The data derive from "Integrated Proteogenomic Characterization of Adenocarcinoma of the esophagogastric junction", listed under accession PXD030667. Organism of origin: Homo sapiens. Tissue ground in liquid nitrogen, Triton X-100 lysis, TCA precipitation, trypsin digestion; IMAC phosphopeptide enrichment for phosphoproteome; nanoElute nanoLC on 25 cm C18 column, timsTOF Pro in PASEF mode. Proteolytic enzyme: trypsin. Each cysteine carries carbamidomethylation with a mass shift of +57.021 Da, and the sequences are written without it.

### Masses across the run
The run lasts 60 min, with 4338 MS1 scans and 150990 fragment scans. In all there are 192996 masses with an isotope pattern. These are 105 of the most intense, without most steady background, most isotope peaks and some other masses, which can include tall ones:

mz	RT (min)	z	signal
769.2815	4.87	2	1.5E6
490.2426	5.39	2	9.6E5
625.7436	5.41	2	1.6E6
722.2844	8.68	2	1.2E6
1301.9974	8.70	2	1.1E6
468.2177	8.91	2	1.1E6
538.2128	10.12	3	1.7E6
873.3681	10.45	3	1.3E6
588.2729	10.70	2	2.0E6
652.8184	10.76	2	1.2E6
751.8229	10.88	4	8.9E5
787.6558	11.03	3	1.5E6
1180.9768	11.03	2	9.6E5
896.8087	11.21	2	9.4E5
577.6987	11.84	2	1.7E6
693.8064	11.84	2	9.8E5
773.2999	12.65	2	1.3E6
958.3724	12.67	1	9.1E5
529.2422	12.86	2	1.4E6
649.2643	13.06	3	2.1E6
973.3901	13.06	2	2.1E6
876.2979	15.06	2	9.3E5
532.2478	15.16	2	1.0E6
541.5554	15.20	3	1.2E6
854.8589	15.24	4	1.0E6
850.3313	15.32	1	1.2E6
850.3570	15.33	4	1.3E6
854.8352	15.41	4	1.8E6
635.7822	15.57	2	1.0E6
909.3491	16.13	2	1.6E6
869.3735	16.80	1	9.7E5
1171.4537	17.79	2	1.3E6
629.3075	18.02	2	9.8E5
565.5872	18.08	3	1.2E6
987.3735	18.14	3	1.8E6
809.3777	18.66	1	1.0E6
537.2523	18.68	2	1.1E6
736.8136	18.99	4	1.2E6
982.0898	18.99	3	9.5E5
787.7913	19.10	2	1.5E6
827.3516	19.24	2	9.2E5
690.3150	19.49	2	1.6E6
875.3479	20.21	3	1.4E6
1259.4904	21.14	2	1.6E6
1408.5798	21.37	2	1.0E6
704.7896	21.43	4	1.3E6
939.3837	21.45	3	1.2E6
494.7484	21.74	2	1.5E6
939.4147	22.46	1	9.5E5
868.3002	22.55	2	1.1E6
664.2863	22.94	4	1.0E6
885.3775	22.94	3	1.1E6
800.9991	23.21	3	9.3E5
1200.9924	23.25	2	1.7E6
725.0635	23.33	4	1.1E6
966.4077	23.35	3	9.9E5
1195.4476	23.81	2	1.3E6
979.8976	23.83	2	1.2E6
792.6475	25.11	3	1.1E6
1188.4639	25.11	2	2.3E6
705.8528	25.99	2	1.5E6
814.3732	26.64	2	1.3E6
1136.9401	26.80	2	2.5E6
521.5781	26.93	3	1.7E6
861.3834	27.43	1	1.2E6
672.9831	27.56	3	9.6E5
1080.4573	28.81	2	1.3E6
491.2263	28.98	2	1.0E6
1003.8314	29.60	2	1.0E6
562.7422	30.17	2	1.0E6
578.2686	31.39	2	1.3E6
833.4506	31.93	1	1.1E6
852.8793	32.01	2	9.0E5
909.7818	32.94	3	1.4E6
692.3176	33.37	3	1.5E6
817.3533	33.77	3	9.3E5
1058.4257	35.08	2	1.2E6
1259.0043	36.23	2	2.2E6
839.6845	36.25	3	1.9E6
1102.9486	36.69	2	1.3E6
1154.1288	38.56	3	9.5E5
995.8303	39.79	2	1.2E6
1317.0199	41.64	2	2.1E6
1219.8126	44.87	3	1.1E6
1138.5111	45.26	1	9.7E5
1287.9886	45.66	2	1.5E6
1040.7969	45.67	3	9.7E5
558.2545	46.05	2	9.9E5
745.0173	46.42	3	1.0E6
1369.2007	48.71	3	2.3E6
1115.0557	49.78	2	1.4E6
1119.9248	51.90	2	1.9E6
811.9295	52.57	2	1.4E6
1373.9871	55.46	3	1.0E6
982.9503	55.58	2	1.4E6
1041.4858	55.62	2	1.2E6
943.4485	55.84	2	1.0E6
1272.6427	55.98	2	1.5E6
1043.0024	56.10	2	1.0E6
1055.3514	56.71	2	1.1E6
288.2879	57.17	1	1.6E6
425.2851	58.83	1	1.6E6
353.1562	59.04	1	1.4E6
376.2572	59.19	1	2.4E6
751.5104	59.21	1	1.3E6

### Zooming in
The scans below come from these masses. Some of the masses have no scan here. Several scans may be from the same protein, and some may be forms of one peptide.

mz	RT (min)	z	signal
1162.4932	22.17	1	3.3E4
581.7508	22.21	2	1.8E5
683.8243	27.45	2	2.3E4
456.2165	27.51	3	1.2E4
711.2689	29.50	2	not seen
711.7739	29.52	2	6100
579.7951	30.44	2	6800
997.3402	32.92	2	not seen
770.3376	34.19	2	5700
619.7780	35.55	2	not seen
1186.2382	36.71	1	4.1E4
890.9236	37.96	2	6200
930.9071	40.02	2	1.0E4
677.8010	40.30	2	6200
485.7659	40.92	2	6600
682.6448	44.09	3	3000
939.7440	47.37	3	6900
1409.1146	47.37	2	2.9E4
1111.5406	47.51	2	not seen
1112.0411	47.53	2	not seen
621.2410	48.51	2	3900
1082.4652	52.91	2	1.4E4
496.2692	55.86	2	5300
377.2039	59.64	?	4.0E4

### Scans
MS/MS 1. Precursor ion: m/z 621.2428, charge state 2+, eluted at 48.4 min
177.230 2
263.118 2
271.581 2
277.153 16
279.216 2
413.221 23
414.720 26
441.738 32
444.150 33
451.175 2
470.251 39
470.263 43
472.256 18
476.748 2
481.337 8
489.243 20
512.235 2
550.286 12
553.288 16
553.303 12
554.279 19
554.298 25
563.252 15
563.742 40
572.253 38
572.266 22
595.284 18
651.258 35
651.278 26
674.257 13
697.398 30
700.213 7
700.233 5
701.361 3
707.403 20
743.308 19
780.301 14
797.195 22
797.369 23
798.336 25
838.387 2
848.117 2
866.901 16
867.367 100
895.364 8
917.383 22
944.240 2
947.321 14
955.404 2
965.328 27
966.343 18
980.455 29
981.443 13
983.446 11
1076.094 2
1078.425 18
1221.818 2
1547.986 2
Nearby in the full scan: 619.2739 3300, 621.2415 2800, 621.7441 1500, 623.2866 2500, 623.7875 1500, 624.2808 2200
Peak assignments: 470.263: y4, 651.278: y5, 798.336: y6, 965.328: y7, 1078.425: y8, 277.153: b2, 444.150: b3, 966.343: b7, 553.303: y5-98, 867.367: y7-98, 947.321: y7-18, 980.455: y8-98, 674.257: b5-98, 572.266: precursor-98^2
ID: YLS[+79.9663]FT[+79.9663]PPEK, 0.99
Source protein: Serine/threonine-protein kinase PAK 2 (PAK2, Q13177)

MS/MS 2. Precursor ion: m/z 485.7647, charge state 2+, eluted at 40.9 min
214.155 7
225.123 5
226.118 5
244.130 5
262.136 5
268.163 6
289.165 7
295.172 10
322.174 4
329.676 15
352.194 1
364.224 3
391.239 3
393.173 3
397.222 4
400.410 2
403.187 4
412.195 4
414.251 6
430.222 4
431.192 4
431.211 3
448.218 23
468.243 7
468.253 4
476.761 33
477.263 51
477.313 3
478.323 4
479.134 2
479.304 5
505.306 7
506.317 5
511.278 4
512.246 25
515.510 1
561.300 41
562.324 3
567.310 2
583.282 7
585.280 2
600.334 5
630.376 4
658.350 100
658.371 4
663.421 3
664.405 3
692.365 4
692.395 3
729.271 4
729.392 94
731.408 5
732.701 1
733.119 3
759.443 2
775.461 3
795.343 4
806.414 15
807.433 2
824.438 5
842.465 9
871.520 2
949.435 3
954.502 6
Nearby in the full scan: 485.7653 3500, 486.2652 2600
Peak assignments: 262.136: y2, 448.218: y3, 561.300: y4, 658.350: y5, 329.676: y5^2, 729.392: y6, 842.465: y7, 824.438: b7, 244.130: y2-18, 431.192: y3-17, 225.123: b2-17, 295.172: b3-18, 505.306: b5-18, 692.365: b6-17, 806.414: b7-18, 214.155: a2, 476.761: precursor-18^2, 477.263: precursor-17^2, 397.222: PIW internal, 512.246: PIWD internal
ID: QLAPIWDK, 0.98
Source protein: Protein disulfide-isomerase (P4HB, P07237)

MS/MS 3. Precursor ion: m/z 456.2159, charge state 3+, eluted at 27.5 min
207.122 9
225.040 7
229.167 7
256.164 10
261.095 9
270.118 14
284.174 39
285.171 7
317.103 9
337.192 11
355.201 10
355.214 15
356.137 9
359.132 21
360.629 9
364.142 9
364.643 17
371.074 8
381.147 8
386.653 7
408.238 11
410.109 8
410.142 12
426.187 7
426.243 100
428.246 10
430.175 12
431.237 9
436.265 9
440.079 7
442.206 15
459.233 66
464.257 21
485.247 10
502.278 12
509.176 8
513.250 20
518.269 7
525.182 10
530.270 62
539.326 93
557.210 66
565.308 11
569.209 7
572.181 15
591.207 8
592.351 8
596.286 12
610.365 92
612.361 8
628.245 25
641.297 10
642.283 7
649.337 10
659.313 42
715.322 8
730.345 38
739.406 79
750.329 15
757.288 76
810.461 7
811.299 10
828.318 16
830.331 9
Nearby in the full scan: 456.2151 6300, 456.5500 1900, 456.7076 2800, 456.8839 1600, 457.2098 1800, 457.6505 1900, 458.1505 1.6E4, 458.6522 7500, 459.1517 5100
Peak assignments: 284.174: y2, 426.243: y4, 539.326: y5, 610.365: y6, 739.406: y7, 410.142: b3, 557.210: b4, 628.245: b5, 757.288: b6, 828.318: b7, 459.233: b4-98, 530.270: b5-98, 659.313: b6-98, 730.345: b7-98, 811.299: b7-17, 256.164: ALA internal
ID: KS[+79.9663]NFAEALAAHK, 0.99
Source protein: Protein disulfide-isomerase (P4HB, P07237)

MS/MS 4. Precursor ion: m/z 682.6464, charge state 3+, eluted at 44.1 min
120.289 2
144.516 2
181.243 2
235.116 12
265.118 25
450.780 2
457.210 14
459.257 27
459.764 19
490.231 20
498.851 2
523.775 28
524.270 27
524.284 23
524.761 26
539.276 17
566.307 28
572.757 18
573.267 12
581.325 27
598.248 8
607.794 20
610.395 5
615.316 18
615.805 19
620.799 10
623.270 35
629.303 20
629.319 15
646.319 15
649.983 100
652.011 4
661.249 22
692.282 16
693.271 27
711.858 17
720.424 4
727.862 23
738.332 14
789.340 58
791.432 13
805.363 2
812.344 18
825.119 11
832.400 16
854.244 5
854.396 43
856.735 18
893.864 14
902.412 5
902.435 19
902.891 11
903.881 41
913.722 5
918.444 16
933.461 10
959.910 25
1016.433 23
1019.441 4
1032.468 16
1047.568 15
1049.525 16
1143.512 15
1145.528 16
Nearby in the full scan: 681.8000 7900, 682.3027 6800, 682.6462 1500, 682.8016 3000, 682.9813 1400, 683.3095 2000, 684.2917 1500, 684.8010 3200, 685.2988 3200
Peak assignments: 692.282: y5, 789.340: y6, 902.435: y7, 902.891: y14^2, 720.424: b6, 572.757: b9^2, 629.303: b10^2, 805.363: y13-98^2, 893.864: y14-18^2, 459.257: b8-98^2, 523.775: b9-98^2, 620.799: b10-17^2, 649.983: precursor-98^3
ID: IKPHLMS[+79.9663]QELPEDWDK, 0.90
Source protein: Protein disulfide-isomerase (P4HB, P07237)

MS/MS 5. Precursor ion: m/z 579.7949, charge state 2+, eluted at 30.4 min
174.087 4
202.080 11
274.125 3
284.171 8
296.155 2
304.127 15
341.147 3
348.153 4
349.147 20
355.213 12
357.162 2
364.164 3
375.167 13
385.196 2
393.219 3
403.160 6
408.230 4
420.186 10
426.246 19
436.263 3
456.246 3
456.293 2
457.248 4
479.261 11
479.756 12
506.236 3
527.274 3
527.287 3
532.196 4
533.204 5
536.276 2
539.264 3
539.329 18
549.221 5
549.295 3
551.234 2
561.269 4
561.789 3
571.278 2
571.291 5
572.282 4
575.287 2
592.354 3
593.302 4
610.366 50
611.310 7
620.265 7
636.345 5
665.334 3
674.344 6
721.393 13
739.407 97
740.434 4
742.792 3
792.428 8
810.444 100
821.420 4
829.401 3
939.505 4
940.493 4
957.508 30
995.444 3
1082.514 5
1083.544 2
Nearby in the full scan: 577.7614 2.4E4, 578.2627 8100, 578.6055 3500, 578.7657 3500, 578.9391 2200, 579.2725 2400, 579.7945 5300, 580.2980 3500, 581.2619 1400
Compared with scan 3, this peptide measures about 208.05 Da lighter. Shared peaks include scan 3's y2, y4, y5, y6 and y7. Moved by the same mass: scan 3's b5 to 420.186 (b4 here), b7 to 620.265 (b6 here).
Peak assignments: 284.171: y2, 355.213: y3, 426.246: y4, 539.329: y5, 610.366: y6, 739.407: y7, 810.444: y8, 957.508: y9, 479.261: y9^2, 536.276: y10^2, 202.080: b2, 349.147: b3, 420.186: b4, 549.221: b5, 620.265: b6, 721.393: y7-18, 792.428: y8-18, 939.505: y9-18, 940.493: y9-17, 527.274: y10-18^2, 403.160: b4-17, 532.196: b5-17, 995.444: b10-17, 174.087: a2, 571.291: precursor-17^2, 348.153: FAE internal
ID: SNFAEALAAHK, 0.99
Source protein: Protein disulfide-isomerase (P4HB, P07237)

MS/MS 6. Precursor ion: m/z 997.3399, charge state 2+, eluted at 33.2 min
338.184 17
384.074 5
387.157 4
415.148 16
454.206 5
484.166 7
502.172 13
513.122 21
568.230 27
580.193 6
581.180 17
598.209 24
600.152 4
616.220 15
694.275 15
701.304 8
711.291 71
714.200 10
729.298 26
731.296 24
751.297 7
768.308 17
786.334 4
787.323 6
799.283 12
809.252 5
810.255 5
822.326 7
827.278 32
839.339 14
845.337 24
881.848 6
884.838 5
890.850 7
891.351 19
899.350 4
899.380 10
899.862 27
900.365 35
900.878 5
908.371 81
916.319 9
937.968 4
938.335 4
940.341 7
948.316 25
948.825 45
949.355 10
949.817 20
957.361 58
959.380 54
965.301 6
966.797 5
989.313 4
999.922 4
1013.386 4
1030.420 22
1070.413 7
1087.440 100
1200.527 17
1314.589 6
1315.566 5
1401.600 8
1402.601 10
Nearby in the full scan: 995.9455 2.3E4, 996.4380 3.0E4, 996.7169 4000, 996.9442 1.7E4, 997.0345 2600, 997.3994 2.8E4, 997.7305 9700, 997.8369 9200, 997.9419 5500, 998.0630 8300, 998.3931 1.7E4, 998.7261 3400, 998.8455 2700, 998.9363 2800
Peak assignments: no ion series assigned
ID: no confident match

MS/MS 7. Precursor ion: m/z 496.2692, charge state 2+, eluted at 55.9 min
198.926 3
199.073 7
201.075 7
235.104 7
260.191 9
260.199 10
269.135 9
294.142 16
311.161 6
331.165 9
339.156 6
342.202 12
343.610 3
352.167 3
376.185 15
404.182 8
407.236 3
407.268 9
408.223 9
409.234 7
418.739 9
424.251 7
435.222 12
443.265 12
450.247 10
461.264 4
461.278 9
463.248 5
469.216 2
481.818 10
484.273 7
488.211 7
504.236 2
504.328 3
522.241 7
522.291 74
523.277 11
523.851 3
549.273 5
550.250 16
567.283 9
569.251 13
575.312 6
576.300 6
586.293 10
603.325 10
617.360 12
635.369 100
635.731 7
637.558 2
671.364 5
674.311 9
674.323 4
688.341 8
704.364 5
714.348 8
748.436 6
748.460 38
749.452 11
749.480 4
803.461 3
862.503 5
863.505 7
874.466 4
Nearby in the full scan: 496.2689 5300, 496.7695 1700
Peak assignments: 260.199: y2, 407.268: y3, 522.291: y4, 635.369: y5, 748.460: y6, 862.503: y7, 617.360: y5-18, 567.283: b5-18, 714.348: b6-18, 342.202: LLD internal, 376.185: LDF internal
ID: ENLLDFIK, 0.95
Source protein: Protein disulfide-isomerase (P4HB, P07237)

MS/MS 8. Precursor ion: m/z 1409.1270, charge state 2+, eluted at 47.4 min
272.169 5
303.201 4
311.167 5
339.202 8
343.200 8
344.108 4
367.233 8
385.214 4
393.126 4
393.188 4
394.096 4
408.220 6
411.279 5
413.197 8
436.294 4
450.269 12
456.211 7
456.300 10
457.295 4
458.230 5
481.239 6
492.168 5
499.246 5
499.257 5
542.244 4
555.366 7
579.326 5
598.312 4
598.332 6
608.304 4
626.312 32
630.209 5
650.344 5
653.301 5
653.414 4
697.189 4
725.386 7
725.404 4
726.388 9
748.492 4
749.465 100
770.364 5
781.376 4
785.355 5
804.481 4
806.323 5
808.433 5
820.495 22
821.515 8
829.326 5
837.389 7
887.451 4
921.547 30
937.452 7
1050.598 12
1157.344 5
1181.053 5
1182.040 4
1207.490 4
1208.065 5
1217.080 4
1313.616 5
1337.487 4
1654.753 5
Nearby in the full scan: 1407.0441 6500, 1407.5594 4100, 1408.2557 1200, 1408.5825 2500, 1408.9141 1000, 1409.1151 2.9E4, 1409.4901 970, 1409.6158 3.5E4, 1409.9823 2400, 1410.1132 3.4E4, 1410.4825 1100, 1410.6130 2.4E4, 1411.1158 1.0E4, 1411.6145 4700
Peak assignments: 272.169: y2, 456.300: y4, 555.366: y5, 749.465: y7, 820.495: y8, 921.547: y9, 1050.598: y10, 456.211: b5, 626.312: b7, 725.386: b8, 1181.053: y22-98^2, 608.304: b7-18, 808.433: b9-98, 937.452: b10-98, 339.202: APAV internal, 367.233: PAVV internal
ID: GTEAPAVVT[+79.9663]EEEDDDEETAPPVIAPR, 0.99
Source protein: Serine/threonine-protein kinase PAK 2 (PAK2, Q13177)

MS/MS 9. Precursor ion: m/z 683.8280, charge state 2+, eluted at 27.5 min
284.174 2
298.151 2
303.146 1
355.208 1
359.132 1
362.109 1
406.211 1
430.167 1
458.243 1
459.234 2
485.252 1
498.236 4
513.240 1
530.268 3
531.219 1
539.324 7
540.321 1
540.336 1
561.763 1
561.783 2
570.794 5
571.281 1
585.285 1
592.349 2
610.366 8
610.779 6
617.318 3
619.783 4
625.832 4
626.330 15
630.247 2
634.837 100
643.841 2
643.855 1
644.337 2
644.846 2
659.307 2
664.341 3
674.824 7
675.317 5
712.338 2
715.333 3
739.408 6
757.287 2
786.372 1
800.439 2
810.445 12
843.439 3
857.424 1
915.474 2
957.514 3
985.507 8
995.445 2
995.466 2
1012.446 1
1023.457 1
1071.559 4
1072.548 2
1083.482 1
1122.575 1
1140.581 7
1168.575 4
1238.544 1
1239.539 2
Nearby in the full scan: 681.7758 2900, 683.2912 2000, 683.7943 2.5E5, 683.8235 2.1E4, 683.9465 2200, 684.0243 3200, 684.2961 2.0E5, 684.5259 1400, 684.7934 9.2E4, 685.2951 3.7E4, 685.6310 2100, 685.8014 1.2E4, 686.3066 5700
Same neutral mass as scan 3, in a different charge state and at about the same time. The peaks in common include that scan's b6, y2, y5, y6 and y7.
Peak assignments: 284.174: y2, 355.208: y3, 539.324: y5, 610.366: y6, 739.408: y7, 810.445: y8, 957.514: y9, 1071.559: y10, 1238.544: y11, 619.783: y11^2, 757.287: b6, 1012.446: b9, 1083.482: b10, 610.779: b11^2, 1140.581: y11-98, 570.794: y11-98^2, 459.234: b4-98, 530.268: b5-98, 659.307: b6-98, 843.439: b8-98, 985.507: b10-98, 1122.575: b11-98, 561.783: b11-98^2, 634.837: precursor-98^2, 674.824: precursor-18^2, 675.317: precursor-17^2
ID: KS[+79.9663]NFAEALAAHK, 0.99
Source protein: Protein disulfide-isomerase (P4HB, P07237)

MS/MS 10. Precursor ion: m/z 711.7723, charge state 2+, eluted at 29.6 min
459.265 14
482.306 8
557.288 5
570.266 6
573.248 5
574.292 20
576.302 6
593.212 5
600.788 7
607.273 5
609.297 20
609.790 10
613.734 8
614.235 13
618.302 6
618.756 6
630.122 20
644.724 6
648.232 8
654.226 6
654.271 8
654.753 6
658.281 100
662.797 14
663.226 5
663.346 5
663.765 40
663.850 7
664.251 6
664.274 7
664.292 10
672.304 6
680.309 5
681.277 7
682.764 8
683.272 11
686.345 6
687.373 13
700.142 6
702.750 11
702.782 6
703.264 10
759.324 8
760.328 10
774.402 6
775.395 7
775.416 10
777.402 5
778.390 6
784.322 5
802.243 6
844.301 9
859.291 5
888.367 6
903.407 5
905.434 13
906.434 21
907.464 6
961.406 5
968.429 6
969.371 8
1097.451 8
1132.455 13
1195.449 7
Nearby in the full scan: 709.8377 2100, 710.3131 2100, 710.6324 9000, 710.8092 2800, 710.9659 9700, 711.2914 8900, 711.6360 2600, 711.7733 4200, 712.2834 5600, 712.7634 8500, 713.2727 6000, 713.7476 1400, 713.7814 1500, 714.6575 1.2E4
Peak assignments: 459.265: y4, 574.292: y5, 687.373: y6, 774.402: y7, 1132.455: y9, 630.122: b4-18, 702.750: precursor-17^2
ID: ECDY[+79.9663]SIDGINR with an M+1 precursor, 0.90
Source protein: Talin-2 (TLN2, Q9Y4G6)

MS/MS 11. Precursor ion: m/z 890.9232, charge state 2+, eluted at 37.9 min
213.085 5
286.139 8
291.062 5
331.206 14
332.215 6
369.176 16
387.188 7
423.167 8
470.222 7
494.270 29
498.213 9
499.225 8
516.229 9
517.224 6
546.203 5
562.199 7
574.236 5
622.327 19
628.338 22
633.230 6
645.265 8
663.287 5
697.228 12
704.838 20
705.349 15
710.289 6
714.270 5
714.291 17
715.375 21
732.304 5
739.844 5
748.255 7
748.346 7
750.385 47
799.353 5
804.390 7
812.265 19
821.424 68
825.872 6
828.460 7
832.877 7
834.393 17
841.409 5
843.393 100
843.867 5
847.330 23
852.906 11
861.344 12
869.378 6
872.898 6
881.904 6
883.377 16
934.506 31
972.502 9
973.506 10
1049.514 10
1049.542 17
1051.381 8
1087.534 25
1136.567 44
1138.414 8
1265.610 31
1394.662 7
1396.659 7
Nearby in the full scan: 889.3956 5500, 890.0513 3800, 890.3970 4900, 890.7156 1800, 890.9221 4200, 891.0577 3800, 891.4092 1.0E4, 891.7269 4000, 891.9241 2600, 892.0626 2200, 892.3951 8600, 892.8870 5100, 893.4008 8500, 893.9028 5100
Peak assignments: 331.206: y3, 494.270: y4, 622.327: y5, 750.385: y6, 821.424: y7, 934.506: y8, 1049.542: y9, 1136.567: y10, 1265.610: y11, 1394.662: y12, 748.346: y13^2, 286.139: b3, 387.188: b4, 516.229: b5, 645.265: b6, 732.304: b7, 847.330: b8, 804.390: y7-17, 739.844: y13-17^2, 832.877: y15-17^2, 369.176: b4-18, 498.213: b5-18, 714.291: b7-18, 881.904: precursor-18^2
ID: VDATEESDLAQQYGVR, 0.99
Source protein: Protein disulfide-isomerase (P4HB, P07237)

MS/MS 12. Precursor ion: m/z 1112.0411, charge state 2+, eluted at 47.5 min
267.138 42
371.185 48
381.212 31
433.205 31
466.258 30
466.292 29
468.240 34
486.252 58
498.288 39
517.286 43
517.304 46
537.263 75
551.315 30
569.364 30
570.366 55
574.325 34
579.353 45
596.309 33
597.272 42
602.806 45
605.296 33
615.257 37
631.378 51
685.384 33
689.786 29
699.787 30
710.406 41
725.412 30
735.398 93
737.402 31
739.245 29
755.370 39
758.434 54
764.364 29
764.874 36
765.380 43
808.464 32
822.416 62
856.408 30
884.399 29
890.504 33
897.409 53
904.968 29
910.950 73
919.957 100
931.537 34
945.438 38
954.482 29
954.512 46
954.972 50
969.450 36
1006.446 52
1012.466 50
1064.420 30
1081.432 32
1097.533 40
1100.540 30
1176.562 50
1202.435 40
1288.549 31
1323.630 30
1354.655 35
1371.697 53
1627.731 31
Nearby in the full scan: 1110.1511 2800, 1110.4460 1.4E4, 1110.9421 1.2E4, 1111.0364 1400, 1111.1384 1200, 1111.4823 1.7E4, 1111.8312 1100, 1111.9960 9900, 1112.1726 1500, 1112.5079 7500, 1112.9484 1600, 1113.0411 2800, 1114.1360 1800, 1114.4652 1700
Peak assignments: 517.304: y5, 758.434: y7, 1371.697: y12, 1012.466: y18^2, 764.364: b7, 1354.655: y12-17, 764.874: y14-17^2, 919.957: y17-98^2, 466.258: b5-98, 579.353: b6-98, 765.380: y14-17^2 M+1
ID: VVSPT[+79.9663]ISSPVCQEQLIEAGK with an M+1 precursor, 0.30 or VVSPTISS[+79.9663]PVCQEQLIEAGK with an M+1 precursor, 0.10 or VVSPTIS[+79.9663]SPVCQEQLIEAGK with an M+1 precursor, 0.10 or VVS[+79.9663]PTISSPVCQEQLIEAGK with an M+1 precursor, 0.10
Source protein: Talin-2 (TLN2, Q9Y4G6), if the peptide is right

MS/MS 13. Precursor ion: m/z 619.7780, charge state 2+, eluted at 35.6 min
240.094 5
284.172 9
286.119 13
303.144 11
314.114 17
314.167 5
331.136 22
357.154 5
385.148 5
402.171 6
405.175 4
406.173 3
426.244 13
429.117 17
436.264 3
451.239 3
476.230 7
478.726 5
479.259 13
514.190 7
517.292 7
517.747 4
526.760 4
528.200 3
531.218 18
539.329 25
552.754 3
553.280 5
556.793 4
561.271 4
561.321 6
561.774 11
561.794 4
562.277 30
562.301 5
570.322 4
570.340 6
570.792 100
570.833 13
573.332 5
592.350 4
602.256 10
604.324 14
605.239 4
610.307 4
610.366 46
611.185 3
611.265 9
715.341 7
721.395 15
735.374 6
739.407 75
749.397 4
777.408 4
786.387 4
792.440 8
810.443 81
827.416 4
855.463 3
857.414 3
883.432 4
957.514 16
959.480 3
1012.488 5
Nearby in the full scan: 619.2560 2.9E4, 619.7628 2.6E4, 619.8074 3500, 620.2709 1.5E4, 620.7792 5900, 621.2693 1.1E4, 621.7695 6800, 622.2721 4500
Against scan 5, the neutral mass is about 79.97 Da heavier. Recurring here: scan 5's y2, y4, y5, y6, y7, y8, y9 and y9^2. Shifted by that mass: scan 5's b3 to 429.117.
Peak assignments: 284.172: y2, 426.244: y4, 539.329: y5, 610.366: y6, 739.407: y7, 810.443: y8, 957.514: y9, 479.259: y9^2, 429.117: b3, 721.395: y7-18, 792.440: y8-18, 331.136: b3-98, 531.218: b5-98, 611.185: b5-18, 602.256: b6-98, 715.341: b7-98, 857.414: b9-98, 570.792: precursor-98^2, 611.265: precursor-17^2
ID: S[+79.9663]NFAEALAAHK, 0.99
Source protein: Protein disulfide-isomerase (P4HB, P07237)

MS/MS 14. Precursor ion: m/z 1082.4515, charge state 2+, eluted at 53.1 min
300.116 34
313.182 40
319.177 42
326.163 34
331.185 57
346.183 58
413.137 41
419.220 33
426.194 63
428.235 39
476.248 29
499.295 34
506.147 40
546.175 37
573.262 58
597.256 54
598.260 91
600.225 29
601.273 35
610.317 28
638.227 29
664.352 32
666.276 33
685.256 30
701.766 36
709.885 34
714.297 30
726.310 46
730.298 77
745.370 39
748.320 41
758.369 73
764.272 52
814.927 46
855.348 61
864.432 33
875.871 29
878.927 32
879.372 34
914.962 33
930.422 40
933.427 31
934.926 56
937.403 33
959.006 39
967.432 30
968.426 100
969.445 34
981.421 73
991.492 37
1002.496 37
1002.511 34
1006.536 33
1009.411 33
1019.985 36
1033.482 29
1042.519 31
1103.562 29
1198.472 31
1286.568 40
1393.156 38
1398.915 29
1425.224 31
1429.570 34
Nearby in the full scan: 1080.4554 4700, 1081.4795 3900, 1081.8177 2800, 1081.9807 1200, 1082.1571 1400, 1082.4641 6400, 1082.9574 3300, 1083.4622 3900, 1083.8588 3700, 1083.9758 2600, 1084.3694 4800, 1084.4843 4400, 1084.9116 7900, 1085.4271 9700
Peak assignments: 597.256: y5, 726.310: y6, 855.348: y7, 968.426: y8, 748.320: b7, 313.182: y3-98, 499.295: y5-98, 601.273: b6-18, 730.298: b7-18, 1033.482: precursor-98^2
ID: FGLEGDEESTMLEESVS[+79.9663]PK, 0.85
Source protein: Talin-2 (TLN2, Q9Y4G6)

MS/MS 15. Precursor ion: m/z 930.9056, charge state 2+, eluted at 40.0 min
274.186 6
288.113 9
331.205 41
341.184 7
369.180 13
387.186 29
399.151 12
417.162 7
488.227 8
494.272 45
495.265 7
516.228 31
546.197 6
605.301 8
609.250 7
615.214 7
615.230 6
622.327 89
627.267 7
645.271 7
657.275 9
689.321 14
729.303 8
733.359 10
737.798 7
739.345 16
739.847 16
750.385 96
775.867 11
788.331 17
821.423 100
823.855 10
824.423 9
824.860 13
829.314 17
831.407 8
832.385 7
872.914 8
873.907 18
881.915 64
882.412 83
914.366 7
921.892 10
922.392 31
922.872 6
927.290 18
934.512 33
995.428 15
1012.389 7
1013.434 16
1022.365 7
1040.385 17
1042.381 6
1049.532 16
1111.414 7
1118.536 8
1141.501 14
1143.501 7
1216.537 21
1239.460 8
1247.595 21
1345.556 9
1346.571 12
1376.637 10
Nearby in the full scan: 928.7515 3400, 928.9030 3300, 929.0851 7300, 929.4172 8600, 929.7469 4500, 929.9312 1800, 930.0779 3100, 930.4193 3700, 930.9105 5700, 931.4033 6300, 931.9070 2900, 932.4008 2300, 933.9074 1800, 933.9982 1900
Relative to scan 11, this peptide measures about 79.96 Da heavier. Shared peaks include that scan's b6, y3, y4, y5, y6, y7, y8 and y9. Shifted by that mass, divided by the ion's charge: that scan's b8 to 927.290, y10 to 1216.537, y11 to 1345.556, y13^2 to 788.331.
Peak assignments: 274.186: y2, 331.205: y3, 494.272: y4, 622.327: y5, 750.385: y6, 821.423: y7, 934.512: y8, 1049.532: y9, 1216.537: y10, 1345.556: y11, 788.331: y13^2, 823.855: y14^2, 387.186: b4, 516.228: b5, 645.271: b6, 927.290: b8, 1040.385: b9, 1111.414: b10, 1239.460: b11, 605.301: y5-17, 733.359: y6-17, 1247.595: y11-98, 1376.637: y12-98, 729.303: y12-17^2, 739.345: y13-98^2, 832.385: y15-98^2, 369.180: b4-18, 627.267: b6-18, 829.314: b8-98, 1022.365: b9-18, 1013.434: b10-98, 1141.501: b11-98, 1012.389: a9, 881.915: precursor-98^2, 921.892: precursor-18^2, 922.392: precursor-17^2, 417.162: DATE internal, 739.847: y13-98^2 M+1, 882.412: precursor-98^2 M+1, 1346.571: y11 M+1
ID: VDATEES[+79.9663]DLAQQYGVR, 0.99
Source protein: Protein disulfide-isomerase (P4HB, P07237)

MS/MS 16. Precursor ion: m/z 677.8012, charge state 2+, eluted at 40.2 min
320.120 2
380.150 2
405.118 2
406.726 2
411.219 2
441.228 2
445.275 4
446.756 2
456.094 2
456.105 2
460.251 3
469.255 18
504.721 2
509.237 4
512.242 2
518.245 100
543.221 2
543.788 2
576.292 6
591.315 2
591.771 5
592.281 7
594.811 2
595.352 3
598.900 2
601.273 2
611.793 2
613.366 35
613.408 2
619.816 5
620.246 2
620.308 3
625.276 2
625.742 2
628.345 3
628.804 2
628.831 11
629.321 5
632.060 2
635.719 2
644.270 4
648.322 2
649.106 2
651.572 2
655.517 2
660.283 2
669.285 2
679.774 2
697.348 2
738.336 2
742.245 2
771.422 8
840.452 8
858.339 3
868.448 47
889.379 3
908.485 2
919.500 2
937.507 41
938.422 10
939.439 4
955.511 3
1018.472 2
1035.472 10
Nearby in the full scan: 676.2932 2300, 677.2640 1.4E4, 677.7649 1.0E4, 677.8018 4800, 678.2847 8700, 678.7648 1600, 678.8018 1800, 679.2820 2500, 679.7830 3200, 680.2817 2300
Peak assignments: 445.275: y4, 613.366: y6, 771.422: y8, 938.422: y9, 1035.472: y10, 518.245: y10^2, 591.771: y11^2, 320.120: b3, 742.245: b7, 840.452: y9-98, 937.507: y10-98, 1018.472: y10-17, 469.255: y10-98^2, 509.237: y10-18^2, 543.221: b6-98, 644.270: b7-98, 628.804: precursor-98^2, 669.285: precursor-17^2
ID: DGFPS[+79.9663]GTPALNAK, 0.95
Source protein: Serine/threonine-protein kinase PAK 2 (PAK2, Q13177)

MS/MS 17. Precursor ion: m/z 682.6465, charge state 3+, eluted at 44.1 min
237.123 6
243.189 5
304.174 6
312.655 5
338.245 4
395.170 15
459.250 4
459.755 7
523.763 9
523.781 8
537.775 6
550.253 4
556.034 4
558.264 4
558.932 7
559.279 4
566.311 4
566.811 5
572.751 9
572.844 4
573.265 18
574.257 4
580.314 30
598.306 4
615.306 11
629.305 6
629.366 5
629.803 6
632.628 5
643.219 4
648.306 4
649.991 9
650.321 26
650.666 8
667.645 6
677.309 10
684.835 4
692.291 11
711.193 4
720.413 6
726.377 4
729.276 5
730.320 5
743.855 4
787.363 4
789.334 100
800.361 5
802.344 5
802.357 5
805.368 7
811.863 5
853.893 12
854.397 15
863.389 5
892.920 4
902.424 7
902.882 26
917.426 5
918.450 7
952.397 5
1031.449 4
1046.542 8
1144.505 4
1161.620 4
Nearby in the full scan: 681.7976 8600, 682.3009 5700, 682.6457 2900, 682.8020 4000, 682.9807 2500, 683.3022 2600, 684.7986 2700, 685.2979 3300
Same precursor as scan 4 and at about the same time. The peaks in common include scan 4's b6, b9^2, b10^2, y5, y6, y7 and y14^2.
Peak assignments: 692.291: y5, 789.334: y6, 395.170: y6^2, 902.424: y7, 1031.449: y8, 729.276: y11^2, 902.882: y14^2, 720.413: b6, 1144.505: b9, 572.751: b9^2, 629.305: b10^2, 892.920: b14^2, 805.368: y13-98^2, 853.893: y14-98^2, 459.250: b8-98^2, 1046.542: b9-98, 523.781: b9-98^2, 580.314: b10-98^2, 649.991: precursor-98^3, 629.803: b10^2 M+1, 854.397: y14-98^2 M+1
ID: IKPHLMS[+79.9663]QELPEDWDK, 0.99
Source protein: Protein disulfide-isomerase (P4HB, P07237)

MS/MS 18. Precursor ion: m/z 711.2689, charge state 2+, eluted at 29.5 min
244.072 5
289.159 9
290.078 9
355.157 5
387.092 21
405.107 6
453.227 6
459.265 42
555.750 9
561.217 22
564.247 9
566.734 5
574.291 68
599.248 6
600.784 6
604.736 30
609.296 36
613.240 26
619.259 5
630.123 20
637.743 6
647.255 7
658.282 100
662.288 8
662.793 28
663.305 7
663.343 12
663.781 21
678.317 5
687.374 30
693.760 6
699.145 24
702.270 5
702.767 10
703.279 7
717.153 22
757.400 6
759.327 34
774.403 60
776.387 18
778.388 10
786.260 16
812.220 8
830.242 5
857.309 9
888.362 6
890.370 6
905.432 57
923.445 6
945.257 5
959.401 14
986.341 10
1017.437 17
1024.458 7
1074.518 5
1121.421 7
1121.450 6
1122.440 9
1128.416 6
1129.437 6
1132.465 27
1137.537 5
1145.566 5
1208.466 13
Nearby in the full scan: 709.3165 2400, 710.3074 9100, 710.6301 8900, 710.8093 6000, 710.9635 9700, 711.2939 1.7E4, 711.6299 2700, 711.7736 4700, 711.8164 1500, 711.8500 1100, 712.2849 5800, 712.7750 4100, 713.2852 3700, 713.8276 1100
Peak assignments: 289.159: y2, 459.265: y4, 574.291: y5, 687.374: y6, 774.403: y7, 1017.437: y8, 1132.465: y9, 566.734: y9^2, 290.078: b2, 405.107: b3, 637.743: y10-18^2, 387.092: b3-18, 630.123: b4-18, 717.153: b5-18, 830.242: b6-18, 945.257: b7-18, 662.288: precursor-98^2, 702.270: precursor-18^2, 702.767: precursor-17^2
ID: ECDY[+79.9663]SIDGINR, 0.99
Source protein: Talin-2 (TLN2, Q9Y4G6)

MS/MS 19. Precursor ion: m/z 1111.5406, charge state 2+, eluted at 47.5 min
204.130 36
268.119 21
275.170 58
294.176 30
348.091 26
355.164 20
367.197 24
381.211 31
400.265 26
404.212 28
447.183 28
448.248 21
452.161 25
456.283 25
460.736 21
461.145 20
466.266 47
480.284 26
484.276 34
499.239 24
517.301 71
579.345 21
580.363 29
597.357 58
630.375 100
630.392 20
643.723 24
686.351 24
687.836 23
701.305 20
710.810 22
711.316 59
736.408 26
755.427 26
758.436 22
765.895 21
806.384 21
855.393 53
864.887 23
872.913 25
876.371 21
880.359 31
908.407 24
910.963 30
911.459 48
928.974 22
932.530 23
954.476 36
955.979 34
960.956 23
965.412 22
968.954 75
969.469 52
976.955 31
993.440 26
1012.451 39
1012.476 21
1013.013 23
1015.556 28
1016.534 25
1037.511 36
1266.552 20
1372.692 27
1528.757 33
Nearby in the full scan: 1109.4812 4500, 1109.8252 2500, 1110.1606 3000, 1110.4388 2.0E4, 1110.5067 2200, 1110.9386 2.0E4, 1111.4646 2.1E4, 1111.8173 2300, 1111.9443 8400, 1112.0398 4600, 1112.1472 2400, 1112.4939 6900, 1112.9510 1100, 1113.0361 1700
Peak assignments: 275.170: y3, 404.212: y4, 517.301: y5, 630.375: y6, 758.436: y7, 1015.556: y9, 686.351: y12^2, 968.954: y17^2, 1012.476: y18^2, 484.276: b5, 597.357: b6, 1013.013: y19-98^2, 466.266: b5-18, 579.345: b6-18, 456.283: a5
ID: VVSPTISS[+79.9663]PVCQEQLIEAGK, 0.65 or VVSPTIS[+79.9663]SPVCQEQLIEAGK, 0.35
Source protein: Talin-2 (TLN2, Q9Y4G6)

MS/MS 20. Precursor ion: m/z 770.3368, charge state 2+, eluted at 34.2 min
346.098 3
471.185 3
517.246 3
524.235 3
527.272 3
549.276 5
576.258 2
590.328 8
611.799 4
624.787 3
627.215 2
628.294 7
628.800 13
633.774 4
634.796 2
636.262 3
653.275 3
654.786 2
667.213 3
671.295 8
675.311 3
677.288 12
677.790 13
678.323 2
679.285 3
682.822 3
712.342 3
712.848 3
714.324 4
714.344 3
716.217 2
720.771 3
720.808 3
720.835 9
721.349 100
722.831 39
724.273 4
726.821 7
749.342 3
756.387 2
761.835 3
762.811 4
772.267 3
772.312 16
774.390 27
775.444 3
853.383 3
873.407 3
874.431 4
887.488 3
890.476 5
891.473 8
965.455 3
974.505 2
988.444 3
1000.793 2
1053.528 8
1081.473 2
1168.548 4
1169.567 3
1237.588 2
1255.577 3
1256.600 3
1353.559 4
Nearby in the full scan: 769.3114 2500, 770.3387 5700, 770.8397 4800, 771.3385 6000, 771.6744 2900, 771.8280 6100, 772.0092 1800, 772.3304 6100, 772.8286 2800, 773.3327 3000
Peak assignments: 873.407: y7, 988.444: y8, 576.258: y9^2, 633.774: y10^2, 1353.559: y11, 677.288: y11^2, 726.821: y12^2, 724.273: b7, 965.455: b9, 590.328: y5-98, 775.444: y7-98, 890.476: y8-98, 1053.528: y9-98, 527.272: y9-98^2, 1168.548: y10-98, 1255.577: y11-98, 628.294: y11-98^2, 721.349: precursor-98^2, 761.835: precursor-17^2, 677.790: y11^2 M+1
ID: SVSDYDGKLS[+79.9663]NFK, 0.99
Source protein: Protein disulfide-isomerase (P4HB, P07237)

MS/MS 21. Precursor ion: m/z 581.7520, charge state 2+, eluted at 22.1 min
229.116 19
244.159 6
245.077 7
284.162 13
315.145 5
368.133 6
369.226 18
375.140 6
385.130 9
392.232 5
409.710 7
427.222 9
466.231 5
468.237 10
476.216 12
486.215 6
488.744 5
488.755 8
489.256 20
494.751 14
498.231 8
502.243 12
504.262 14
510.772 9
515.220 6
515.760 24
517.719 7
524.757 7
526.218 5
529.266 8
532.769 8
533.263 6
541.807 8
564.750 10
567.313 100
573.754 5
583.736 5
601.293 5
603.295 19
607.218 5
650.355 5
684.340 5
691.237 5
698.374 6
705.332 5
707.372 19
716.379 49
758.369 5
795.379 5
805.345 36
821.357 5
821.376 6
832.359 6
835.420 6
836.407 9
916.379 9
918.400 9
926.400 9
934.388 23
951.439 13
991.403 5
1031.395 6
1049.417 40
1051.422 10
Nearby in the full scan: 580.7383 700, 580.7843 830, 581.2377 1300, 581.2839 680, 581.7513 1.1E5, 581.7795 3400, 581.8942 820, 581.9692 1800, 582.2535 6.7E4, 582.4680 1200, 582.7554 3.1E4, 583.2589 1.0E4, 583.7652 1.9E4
Peak assignments: 567.313: y5, 284.162: y5^2, 805.345: y7, 934.388: y8, 1049.417: y9, 229.116: b2, 650.355: y6-98, 707.372: y7-98, 836.407: y8-98, 916.379: y8-18, 951.439: y9-98, 1031.395: y9-18, 532.769: precursor-98^2, 245.077: DE internal
ID: LDEGT[+79.9663]PPEPK, 0.99
Source protein: Talin-2 (TLN2, Q9Y4G6)

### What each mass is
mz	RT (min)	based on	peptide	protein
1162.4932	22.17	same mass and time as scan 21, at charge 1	LDEGT[+79.9663]PPEPK	TLN2
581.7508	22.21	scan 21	LDEGT[+79.9663]PPEPK	TLN2
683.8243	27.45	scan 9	KS[+79.9663]NFAEALAAHK	P4HB
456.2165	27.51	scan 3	KS[+79.9663]NFAEALAAHK	P4HB
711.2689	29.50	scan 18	ECDY[+79.9663]SIDGINR	TLN2
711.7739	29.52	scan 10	ECDY[+79.9663]SIDGINR with an M+1 precursor	TLN2
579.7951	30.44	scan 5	SNFAEALAAHK	P4HB
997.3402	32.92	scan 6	not assigned	-
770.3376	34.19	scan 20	SVSDYDGKLS[+79.9663]NFK	P4HB
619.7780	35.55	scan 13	S[+79.9663]NFAEALAAHK	P4HB
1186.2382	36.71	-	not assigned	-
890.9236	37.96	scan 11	VDATEESDLAQQYGVR	P4HB
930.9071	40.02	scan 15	VDATEES[+79.9663]DLAQQYGVR	P4HB
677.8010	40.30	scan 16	DGFPS[+79.9663]GTPALNAK	PAK2
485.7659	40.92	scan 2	QLAPIWDK	P4HB
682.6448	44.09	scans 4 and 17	IKPHLMS[+79.9663]QELPEDWDK	P4HB
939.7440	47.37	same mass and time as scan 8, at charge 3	GTEAPAVVT[+79.9663]EEEDDDEETAPPVIAPR	PAK2
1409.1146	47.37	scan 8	GTEAPAVVT[+79.9663]EEEDDDEETAPPVIAPR	PAK2
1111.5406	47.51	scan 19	VVSPTISS[+79.9663]PVCQEQLIEAGK (site uncertain)	TLN2
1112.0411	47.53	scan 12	VVSPT[+79.9663]ISSPVCQEQLIEAGK with an M+1 precursor (only a guess)	TLN2, if the peptide is right
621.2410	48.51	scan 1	YLS[+79.9663]FT[+79.9663]PPEK	PAK2
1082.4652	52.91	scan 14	FGLEGDEESTMLEESVS[+79.9663]PK	TLN2
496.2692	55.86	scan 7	ENLLDFIK	P4HB
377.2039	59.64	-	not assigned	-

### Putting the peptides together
- Scans 1, 8 and 16: 3 peptides of Serine/threonine-protein kinase PAK 2 (PAK2, Q13177). These scans cover residues 139-186 of its 524 residues.
- Scans 2, 3, 4, 5, 7, 9, 11, 13, 15, 17 and 20: 7 peptides of Protein disulfide-isomerase (P4HB, P07237). These scans cover residues 31-42, 82-97, 223-230, 264-276, 351-366 and 402-409 of its 508 residues.
- Scans 10, 14, 18, 19 and 21: 4 peptides of Talin-2 (TLN2, Q9Y4G6). These scans cover residues 412-430, 725-744, 1662-1672 and 1839-1848 of its 2542 residues. Scan 12 may belong here too.